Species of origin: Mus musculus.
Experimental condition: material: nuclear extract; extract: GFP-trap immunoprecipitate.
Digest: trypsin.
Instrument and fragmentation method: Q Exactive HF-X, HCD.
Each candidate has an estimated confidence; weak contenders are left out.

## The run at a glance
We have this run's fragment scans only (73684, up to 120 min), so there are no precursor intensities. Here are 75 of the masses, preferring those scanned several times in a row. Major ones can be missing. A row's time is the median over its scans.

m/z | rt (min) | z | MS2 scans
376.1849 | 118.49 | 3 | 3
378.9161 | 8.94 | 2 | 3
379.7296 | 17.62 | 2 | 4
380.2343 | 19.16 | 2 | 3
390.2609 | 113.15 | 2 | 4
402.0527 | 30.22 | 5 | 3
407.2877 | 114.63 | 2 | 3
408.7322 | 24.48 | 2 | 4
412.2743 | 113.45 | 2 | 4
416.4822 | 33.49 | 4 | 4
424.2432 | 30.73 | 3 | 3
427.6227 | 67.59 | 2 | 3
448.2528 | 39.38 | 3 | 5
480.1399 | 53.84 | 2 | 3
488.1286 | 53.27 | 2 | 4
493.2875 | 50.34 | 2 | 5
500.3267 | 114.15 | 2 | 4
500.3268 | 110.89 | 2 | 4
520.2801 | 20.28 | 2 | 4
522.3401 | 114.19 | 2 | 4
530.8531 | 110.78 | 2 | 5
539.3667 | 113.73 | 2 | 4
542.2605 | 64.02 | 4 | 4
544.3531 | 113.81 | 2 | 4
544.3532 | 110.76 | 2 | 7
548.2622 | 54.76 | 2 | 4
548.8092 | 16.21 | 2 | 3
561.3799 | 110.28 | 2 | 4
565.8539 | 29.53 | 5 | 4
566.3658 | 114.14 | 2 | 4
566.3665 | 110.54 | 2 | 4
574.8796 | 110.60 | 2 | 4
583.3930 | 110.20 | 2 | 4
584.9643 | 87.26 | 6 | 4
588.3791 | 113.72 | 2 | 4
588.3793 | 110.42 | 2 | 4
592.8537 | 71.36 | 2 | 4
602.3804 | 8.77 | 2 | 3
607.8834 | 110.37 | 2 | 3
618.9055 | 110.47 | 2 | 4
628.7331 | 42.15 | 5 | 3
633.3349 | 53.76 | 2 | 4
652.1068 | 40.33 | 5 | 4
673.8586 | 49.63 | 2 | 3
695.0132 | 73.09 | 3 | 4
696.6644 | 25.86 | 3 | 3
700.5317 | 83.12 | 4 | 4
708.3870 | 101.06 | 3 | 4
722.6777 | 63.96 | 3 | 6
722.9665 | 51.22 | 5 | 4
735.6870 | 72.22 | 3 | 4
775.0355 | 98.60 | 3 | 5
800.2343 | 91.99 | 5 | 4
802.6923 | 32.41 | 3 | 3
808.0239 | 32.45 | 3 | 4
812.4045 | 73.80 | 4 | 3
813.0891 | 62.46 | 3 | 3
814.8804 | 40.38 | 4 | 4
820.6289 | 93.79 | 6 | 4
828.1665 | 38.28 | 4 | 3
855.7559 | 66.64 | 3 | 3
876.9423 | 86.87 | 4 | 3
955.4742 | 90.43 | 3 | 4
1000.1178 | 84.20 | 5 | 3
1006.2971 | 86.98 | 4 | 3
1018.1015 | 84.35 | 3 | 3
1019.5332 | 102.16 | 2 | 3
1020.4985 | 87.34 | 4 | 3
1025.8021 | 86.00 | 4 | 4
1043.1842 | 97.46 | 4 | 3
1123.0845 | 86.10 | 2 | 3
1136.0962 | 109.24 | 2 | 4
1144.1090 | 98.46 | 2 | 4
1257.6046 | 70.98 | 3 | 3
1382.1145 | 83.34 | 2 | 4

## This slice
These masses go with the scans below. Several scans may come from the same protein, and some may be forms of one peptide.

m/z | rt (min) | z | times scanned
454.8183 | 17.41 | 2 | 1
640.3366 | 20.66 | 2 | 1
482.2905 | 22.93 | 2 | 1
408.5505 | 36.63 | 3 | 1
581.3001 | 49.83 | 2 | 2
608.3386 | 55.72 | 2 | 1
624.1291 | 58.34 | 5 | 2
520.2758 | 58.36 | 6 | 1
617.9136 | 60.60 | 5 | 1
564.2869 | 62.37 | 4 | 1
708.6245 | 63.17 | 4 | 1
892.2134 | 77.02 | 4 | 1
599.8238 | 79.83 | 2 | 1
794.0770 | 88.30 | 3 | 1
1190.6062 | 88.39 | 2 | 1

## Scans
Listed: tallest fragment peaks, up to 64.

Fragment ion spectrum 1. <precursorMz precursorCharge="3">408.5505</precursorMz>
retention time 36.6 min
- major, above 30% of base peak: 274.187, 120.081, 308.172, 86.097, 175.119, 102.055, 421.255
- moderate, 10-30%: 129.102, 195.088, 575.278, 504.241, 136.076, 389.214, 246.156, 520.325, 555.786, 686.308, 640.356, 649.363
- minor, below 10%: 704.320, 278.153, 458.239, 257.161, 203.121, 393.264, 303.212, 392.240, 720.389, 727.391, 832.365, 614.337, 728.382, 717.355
Explained peaks: y1+ at 175.119, y2+ at 274.187, y3+ at 389.214, y4+ at 504.241, y5+ at 575.278, y6+ at 704.320, b2+ at 195.088, b3+ at 308.172, b4+ at 421.255, b5+ at 520.325, b6+ at 649.363, y2-NH3+ at 257.161, y6-H2O+ at 686.308, a4+ at 393.264, L/I immonium at 86.097, E immonium at 102.055
Call: GHLLVEADDVR
Reliability: high, 99%
Source protein: E3 ubiquitin-protein ligase TRIM8 (Trim8, Q99PJ2)

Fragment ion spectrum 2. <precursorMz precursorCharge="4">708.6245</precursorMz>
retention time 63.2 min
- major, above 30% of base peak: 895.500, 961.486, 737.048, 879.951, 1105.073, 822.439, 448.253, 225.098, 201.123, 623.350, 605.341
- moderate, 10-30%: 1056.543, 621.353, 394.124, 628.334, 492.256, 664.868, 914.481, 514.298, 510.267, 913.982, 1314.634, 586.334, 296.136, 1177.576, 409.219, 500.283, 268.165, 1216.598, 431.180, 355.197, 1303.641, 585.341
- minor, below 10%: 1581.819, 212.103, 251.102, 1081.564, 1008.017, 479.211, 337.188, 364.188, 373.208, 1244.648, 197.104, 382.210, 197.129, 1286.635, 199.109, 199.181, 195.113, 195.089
Explained peaks: y4+ at 514.298, y8+ at 895.500, y8++ at 448.253, y14+ at 1581.819, y19++ at 1008.017, y20++ at 1056.543, y21++ at 1105.073, y21+++ at 737.048, b2+ at 225.098, b3+ at 296.136, b4+ at 409.219, b5+ at 510.267, b6+ at 623.350, b5-H2O+ at 492.256, b6-H2O+ at 605.341, a2+ at 197.104, int. PP at 195.113, int. NP at 212.103, int. PGL at 268.165, int. PPAA at 337.188, int. SALT at 373.208, int. PGLN at 382.210
Call: HSALTIPPAAGPHPFASFHPGLNPLER
Reliability: fairly high, 90%
Source protein: Arginine-glutamic acid dipeptide repeats protein (Rere, Q80TZ9)

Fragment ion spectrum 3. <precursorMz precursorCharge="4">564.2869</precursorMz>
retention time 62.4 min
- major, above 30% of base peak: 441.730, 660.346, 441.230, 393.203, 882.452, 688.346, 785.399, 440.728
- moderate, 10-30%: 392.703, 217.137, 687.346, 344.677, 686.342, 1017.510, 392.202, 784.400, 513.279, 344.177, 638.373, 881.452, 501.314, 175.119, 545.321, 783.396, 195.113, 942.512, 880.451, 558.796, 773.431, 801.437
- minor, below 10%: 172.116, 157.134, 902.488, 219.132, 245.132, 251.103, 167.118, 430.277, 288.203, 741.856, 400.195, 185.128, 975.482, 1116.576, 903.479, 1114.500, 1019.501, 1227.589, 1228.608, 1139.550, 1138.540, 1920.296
Explained peaks: y1+ at 175.119, y2+ at 288.203, y4+ at 430.277, y5+ at 501.314, y6+ at 638.373, y7+ at 801.437, y8+ at 902.488, y9+ at 1017.510, y10+ at 1116.576, y10++ at 558.796, b3+ at 400.195, b4+ at 513.279, b5+ at 660.346, b6+ at 773.431, b8+ at 975.482
Call: NRELFISDYVDTYHAAALR
Reliability: high, 99%
Source protein: Arginine-glutamic acid dipeptide repeats protein (Rere, Q80TZ9)

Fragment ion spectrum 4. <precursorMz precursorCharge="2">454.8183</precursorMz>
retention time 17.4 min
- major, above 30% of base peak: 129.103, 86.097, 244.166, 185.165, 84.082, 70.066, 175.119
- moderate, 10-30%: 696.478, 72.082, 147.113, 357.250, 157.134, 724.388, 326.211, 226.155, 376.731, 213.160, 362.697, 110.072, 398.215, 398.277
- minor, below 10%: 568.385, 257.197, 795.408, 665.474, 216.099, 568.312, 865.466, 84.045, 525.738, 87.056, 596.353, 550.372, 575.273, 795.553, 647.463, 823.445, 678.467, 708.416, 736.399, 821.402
Explained peaks: y1+ at 147.113, y2+ at 244.166, y5+ at 568.385, y6+ at 696.478, y7+ at 795.553, y7++ at 398.277, b2+ at 213.160, b6+ at 665.474, y1-H2O+ at 129.103, y2-H2O+ at 226.155, y3-NH3+ at 326.211, b6-H2O+ at 647.463, a2+ at 185.165, int. KK at 257.197, P immonium at 70.066, V immonium at 72.082, K-NH3 immonium at 84.082, L/I immonium at 86.097
Call: LVKKPVPK
Reliability: high, 99%
Source protein: Arginine-glutamic acid dipeptide repeats protein (Rere, Q80TZ9)

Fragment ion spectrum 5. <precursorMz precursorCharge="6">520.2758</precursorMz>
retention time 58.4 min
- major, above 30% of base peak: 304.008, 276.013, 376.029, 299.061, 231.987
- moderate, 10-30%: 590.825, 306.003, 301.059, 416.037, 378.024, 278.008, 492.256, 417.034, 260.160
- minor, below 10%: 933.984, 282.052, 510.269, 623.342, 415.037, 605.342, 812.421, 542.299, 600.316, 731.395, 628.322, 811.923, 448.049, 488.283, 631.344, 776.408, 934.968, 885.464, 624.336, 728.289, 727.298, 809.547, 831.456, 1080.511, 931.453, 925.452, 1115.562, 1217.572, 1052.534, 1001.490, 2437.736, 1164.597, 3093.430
Explained peaks: y9++ at 542.299, y10++ at 590.825, y13++ at 776.408, y14++ at 811.923, y15++ at 885.464, y16++ at 933.984, b5+ at 510.269, b5-H2O+ at 492.256, b6-H2O+ at 605.342, y14++ isotope at 812.421
Call: HSALTIPPAAGPHPFASFHPGLNPLERER
Reliability: fairly high, 90%
Source protein: Arginine-glutamic acid dipeptide repeats protein (Rere, Q80TZ9)

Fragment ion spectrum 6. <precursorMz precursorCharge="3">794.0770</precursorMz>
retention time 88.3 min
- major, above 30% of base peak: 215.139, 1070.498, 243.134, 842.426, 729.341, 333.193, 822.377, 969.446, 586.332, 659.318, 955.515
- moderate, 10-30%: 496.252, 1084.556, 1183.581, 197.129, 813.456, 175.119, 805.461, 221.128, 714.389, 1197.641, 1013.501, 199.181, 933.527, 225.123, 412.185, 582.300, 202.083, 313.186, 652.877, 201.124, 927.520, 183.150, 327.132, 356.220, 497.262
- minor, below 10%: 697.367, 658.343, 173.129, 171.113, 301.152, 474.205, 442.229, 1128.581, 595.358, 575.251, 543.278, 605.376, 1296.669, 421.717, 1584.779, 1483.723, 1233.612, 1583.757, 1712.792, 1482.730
Explained peaks: y2+ at 333.193, y3+ at 496.252, y4+ at 659.318, y5+ at 822.377, y6+ at 969.446, y7+ at 1070.498, y8+ at 1183.581, y9+ at 1296.669, y11+ at 1482.730, y12+ at 1583.757, y13+ at 1712.792, b2+ at 243.134, b3+ at 356.220, b9+ at 955.515, b10+ at 1084.556, b11+ at 1197.641, b2-H2O+ at 225.123, a2+ at 215.139, a9+ at 927.520, int. PSK at 313.186, int. YY at 327.132, int. TFY at 412.185, int. PSKE at 442.229, int. FYY at 474.205, int. PSKET at 543.278, int. TFYY at 575.251, y11+ isotope at 1483.723
Call: ELLPSKETGELITFYYYWK
Reliability: high, 99%
Source protein: Arginine-glutamic acid dipeptide repeats protein (Rere, Q80TZ9)

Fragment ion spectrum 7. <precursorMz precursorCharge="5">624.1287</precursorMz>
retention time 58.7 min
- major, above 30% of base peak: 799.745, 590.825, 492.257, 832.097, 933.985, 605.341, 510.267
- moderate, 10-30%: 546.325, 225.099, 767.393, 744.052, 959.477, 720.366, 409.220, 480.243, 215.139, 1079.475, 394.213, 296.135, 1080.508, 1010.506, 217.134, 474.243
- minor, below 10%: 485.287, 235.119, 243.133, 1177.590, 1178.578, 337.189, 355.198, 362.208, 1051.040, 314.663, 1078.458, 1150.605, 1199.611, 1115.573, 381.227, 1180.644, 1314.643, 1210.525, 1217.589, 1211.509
The same neutral mass as scan 5, in a different charge state and at about the same time. The peaks in common include that scan's b5+, y10++ and y16++.
Explained peaks: y10+ at 1180.644, y10++ at 590.825, y16++ at 933.985, y18++ at 1051.040, y21+++ at 767.393, y22+++ at 799.745, y23+++ at 832.097, b2+ at 225.099, b3+ at 296.135, b4+ at 409.220, b5+ at 510.267, b5-H2O+ at 492.257, b6-H2O+ at 605.341, b24-NH3++ at 1199.611, a4+ at 381.227, int. LT at 215.139, int. PH at 235.119, int. LE at 243.133, int. PPAA at 337.189
Call: HSALTIPPAAGPHPFASFHPGLNPLERER
Reliability: fairly high, 90%
Source protein: Arginine-glutamic acid dipeptide repeats protein (Rere, Q80TZ9)

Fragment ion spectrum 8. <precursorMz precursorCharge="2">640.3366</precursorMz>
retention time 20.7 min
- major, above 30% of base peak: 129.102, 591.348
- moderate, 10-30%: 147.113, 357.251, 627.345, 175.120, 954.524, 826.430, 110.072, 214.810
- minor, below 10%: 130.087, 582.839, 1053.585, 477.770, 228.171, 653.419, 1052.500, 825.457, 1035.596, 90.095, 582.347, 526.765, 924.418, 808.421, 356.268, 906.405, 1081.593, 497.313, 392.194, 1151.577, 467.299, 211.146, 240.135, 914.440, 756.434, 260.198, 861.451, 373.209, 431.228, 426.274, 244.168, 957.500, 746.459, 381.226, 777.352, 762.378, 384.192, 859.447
Explained peaks: y1+ at 147.113, y2+ at 260.198, y3+ at 357.251, y8+ at 924.418, y9+ at 1052.500, y9++ at 526.765, y10+ at 1151.577, b2+ at 228.171, b3+ at 356.268, b7+ at 756.434, y1-H2O+ at 129.102, y1-NH3+ at 130.087, y4-H3PO4+ at 426.274, y5-H3PO4+ at 497.313, y7-H2O+ at 777.352, y8-H3PO4+ at 826.430, y9-H3PO4+ at 954.524, y9-H3PO4++ at 477.770, y10-H3PO4+ at 1053.585, b2-NH3+ at 211.146, b4-H2O+ at 467.299, b8-H3PO4+ at 825.457, b8-NH3+ at 906.405, b10-H3PO4+ at 1035.596, prec-H3PO4++ at 591.348
Call: KVKEEAAS(+79.97)PLK
Reliability: high, 99%
Source protein: Arginine-glutamic acid dipeptide repeats protein (Rere, Q80TZ9)

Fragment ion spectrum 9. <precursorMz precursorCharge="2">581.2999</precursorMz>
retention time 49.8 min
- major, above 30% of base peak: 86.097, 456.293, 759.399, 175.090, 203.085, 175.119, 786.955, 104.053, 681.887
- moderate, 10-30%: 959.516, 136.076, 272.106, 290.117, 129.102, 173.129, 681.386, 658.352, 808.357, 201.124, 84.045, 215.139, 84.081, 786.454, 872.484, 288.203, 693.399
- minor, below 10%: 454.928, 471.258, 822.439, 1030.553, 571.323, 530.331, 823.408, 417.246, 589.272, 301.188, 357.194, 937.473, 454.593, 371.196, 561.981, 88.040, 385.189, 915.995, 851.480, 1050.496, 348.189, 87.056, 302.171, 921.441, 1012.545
Explained peaks: y1+ at 175.119, y4+ at 456.293, y5+ at 571.323, y6+ at 658.352, y7+ at 759.399, y8+ at 872.484, y9+ at 959.516, y10+ at 1030.553, b2+ at 203.085, b3+ at 290.117, y7-H2O++ at 371.196, y9-H2O++ at 471.258, y10-H2O+ at 1012.545, b3-H2O+ at 272.106, b4-H2O+ at 385.189, a2+ at 175.090, int. SL-CO at 173.129, int. SL at 201.124, int. LT at 215.139, int. SLT at 302.171, L/I immonium at 86.097, D immonium at 88.040, M immonium at 104.053
Call: MASLTSDPLAR
Reliability: high, 99%
Source protein: Arginine-glutamic acid dipeptide repeats protein (Rere, Q80TZ9)
Likely interfering peptide: STYRGQDIEYIEIR/3 at m/z 581.63, with y2+ at 288.203, y3+ at 417.246, y4+ at 530.331, b7+ at 808.357, y6+ at 822.439, b8+ at 921.441

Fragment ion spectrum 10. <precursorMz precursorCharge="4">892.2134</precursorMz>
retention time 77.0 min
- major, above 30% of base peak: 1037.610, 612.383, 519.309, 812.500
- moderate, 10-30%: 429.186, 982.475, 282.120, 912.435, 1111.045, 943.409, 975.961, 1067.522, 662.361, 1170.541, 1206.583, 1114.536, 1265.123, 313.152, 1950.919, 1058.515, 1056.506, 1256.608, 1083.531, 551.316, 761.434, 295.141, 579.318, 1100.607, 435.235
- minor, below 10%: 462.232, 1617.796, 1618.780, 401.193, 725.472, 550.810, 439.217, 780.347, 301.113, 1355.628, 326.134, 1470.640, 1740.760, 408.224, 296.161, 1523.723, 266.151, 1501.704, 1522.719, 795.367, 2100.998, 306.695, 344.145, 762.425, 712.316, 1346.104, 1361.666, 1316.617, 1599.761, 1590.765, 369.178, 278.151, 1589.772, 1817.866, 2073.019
Explained peaks: y6+ at 612.383, y6++ at 306.695, y7+ at 725.472, y8+ at 812.500, y10+ at 1037.610, y10++ at 519.309, b3+ at 282.120, b4+ at 429.186, b6+ at 712.316, b8+ at 912.435, b17+ at 1950.919, b17++ at 975.961, b23++ at 1265.123, b7-H2O+ at 795.367, b11-H2O+ at 1206.583, b20-H2O++ at 1114.536, b23-NH3++ at 1256.608, a4+ at 401.193, int. PPT-H2O at 278.151, int. PSQ-H2O at 295.141, int. PPT at 296.161, int. PSQ at 313.152, int. SHPL at 435.235, int. PPTPSV at 579.318
Call: SGHFPWTVPSQEYSHPLPPTPSVPQSLPGLAVR
Reliability: fairly high, 90%
Source protein: E3 ubiquitin-protein ligase TRIM8 (Trim8, Q99PJ2)

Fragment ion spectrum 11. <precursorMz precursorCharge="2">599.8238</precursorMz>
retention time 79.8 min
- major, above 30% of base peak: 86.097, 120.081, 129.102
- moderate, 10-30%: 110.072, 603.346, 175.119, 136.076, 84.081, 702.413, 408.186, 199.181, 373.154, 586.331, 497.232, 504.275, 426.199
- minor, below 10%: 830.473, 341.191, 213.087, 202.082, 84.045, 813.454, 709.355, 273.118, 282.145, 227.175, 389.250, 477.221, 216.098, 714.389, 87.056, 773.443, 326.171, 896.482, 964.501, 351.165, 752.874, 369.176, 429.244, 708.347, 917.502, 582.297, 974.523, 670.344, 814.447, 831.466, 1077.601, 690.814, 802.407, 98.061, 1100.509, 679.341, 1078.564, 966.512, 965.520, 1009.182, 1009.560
Explained peaks: y1+ at 175.119, y3+ at 389.250, y4+ at 504.275, y5+ at 603.346, y6+ at 702.413, y7+ at 773.443, y8+ at 830.473, y9+ at 917.502, b3+ at 282.145, b4+ at 369.176, b5+ at 426.199, b6+ at 497.232, b4-H2O+ at 351.165, b5-H2O+ at 408.186, a1+ at 84.045, int. SGA at 216.098, L/I immonium at 86.097
Call: (-17.03)-QGLSGAVVDLTR
Reliability: high, 98%
Source protein: DNA repair and recombination protein RAD54B (Rad54b, Q6PFE3)

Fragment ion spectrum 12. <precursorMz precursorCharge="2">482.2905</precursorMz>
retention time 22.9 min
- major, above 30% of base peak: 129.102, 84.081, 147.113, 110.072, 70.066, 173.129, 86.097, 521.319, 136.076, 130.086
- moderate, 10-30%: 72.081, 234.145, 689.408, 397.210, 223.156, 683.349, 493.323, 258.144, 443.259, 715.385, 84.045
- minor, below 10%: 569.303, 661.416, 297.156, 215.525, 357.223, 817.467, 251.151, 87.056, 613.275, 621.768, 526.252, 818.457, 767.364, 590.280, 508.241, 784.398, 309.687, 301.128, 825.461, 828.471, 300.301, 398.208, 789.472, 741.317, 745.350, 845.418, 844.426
Explained peaks: y1+ at 147.113, y4+ at 443.259, b5+ at 521.319, b6++ at 309.687, b7+ at 689.408, b8+ at 817.467, y1-H2O+ at 129.102, y1-NH3+ at 130.086, y2-NH3+ at 258.144, a5+ at 493.323, a7+ at 661.416, a8+ at 789.472, int. PAQ at 297.156, P immonium at 70.066, Q-NH3 immonium at 84.045, K-NH3 immonium at 84.081, L/I immonium at 86.097
Call: RGPPLPAQK
Reliability: fairly high, 95%
Source protein: E3 ubiquitin-protein ligase TRIM8 (Trim8, Q99PJ2)

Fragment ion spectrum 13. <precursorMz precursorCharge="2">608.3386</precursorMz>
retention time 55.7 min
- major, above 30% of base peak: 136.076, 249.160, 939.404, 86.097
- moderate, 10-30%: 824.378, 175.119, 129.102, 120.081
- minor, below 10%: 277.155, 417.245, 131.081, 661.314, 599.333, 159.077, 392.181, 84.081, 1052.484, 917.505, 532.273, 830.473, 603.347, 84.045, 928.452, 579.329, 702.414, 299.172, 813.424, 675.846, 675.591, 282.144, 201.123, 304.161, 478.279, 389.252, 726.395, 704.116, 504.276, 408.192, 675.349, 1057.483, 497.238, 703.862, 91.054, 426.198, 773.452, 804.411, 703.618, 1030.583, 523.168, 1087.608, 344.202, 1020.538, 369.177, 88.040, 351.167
Relative to scan 11, the neutral mass is about 17.03 Da heavier. The peaks in common include scan 11's y1+, y3+, y4+, y5+, y6+, y7+, y8+ and y9+. Moved by the same mass: scan 11's b3+ to 299.172.
Explained peaks: y1+ at 175.119, y3+ at 389.252, y4+ at 504.276, y5+ at 603.347, y6+ at 702.414, y7+ at 773.452, y8+ at 830.473, y9+ at 917.505, y10+ at 1030.583, y11+ at 1087.608, b3+ at 299.172, b3-NH3+ at 282.144, b4-NH3+ at 369.177, b5-NH3+ at 426.198, b6-NH3+ at 497.238, prec-H2O++ at 599.333, Q-NH3 immonium at 84.045, L/I immonium at 86.097, D immonium at 88.040
Call: QGLSGAVVDLTR
Reliability: high, 99%
Source protein: DNA repair and recombination protein RAD54B (Rad54b, Q6PFE3)
Likely interfering peptide: SAEDSFTGFVR/2 at m/z 608.29, with b2+ at 159.077, y4+ at 478.279, y5+ at 579.329, y6+ at 726.395, y7+ at 813.424, y8+ at 928.452

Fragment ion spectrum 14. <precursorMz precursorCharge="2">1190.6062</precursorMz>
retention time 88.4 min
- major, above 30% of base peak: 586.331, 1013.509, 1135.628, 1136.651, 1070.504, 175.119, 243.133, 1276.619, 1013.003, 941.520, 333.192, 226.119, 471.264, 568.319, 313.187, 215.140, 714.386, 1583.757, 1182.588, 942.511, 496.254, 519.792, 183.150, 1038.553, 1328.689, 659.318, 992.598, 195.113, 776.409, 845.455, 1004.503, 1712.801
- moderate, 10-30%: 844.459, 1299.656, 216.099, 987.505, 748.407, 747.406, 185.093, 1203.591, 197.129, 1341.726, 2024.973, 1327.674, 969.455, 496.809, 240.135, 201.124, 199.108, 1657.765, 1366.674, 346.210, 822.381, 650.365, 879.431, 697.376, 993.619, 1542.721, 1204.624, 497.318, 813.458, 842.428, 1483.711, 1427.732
The same neutral mass as scan 6, in a different charge state and at about the same time. The peaks in common include scan 6's b2+, y2+, y3+, y4+, y5+, y6+ and y7+.
Explained peaks: y2+ at 333.192, y3+ at 496.254, y4+ at 659.318, y5+ at 822.381, y6+ at 969.455, y7+ at 1070.504, y16++ at 1013.003, b2+ at 243.133, b13-H2O++ at 697.376, a2+ at 215.140, int. PSK at 313.187, y16++ isotope at 1013.509
Call: ELLPSKETGELITFYYYWK
Reliability: high, 99%
Source protein: Arginine-glutamic acid dipeptide repeats protein (Rere, Q80TZ9)

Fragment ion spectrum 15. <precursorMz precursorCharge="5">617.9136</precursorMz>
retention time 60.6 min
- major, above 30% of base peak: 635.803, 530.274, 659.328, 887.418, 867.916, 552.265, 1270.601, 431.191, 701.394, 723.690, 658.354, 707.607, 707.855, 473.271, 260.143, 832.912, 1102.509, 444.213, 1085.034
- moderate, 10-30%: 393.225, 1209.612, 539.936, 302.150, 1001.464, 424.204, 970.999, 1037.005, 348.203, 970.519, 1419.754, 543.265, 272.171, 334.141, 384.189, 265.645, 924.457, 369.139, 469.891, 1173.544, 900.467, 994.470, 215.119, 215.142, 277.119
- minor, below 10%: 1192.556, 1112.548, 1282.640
Explained peaks: y3+ at 393.225, y4++ at 265.645, y5+ at 659.328, y7+ at 887.418, y7++ at 444.213, y8+ at 1001.464, y9+ at 1102.509, y10+ at 1173.544, y11+ at 1270.601, y11++ at 635.803, y11+++ at 424.204, y12+++ at 469.891, y14+++ at 539.936, y19++ at 1085.034, y19+++ at 723.690, b2+ at 260.143, b8-NH3+ at 900.467, int. FE at 277.119, int. PGF at 302.150, int. GFE at 334.141, int. PLH at 348.203, int. PATN at 384.189, int. PGFE at 431.191, int. PPELD at 552.265, int. PGFEVK at 658.354
Call: MKPGFEVKPPELDPLHPATNPMEHFAR
Reliability: fairly high, 90%
Source protein: Arginine-glutamic acid dipeptide repeats protein (Rere, Q80TZ9)

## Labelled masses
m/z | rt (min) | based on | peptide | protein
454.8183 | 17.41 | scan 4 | LVKKPVPK | Rere
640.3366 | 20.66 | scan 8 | KVKEEAAS(+79.97)PLK | Rere
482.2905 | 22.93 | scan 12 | RGPPLPAQK | Trim8
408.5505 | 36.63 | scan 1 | GHLLVEADDVR | Trim8
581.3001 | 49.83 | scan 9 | MASLTSDPLAR | Rere
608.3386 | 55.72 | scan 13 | QGLSGAVVDLTR | Rad54b
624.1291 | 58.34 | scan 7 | HSALTIPPAAGPHPFASFHPGLNPLERER | Rere
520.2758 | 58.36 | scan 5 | HSALTIPPAAGPHPFASFHPGLNPLERER | Rere
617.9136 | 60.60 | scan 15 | MKPGFEVKPPELDPLHPATNPMEHFAR | Rere
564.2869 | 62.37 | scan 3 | NRELFISDYVDTYHAAALR | Rere
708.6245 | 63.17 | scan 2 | HSALTIPPAAGPHPFASFHPGLNPLER | Rere
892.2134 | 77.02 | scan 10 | SGHFPWTVPSQEYSHPLPPTPSVPQSLPGLAVR | Trim8
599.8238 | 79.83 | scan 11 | (-17.03)-QGLSGAVVDLTR | Rad54b
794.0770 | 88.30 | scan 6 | ELLPSKETGELITFYYYWK | Rere
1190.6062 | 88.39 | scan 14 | ELLPSKETGELITFYYYWK | Rere

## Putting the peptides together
- Scans 1, 10 and 12: 3 peptides of E3 ubiquitin-protein ligase TRIM8 (Trim8, Q99PJ2). These scans cover residues 97-105, 131-141 and 490-522 of its 551 residues.
- Scans 2, 3, 4, 5, 6, 7, 8, 9, 14 and 15: 8 peptides of Arginine-glutamic acid dipeptide repeats protein (Rere, Q80TZ9). These scans cover residues 224-242, 383-390, 421-439, 635-645, 1315-1370 and 1398-1408 of its 1558 residues.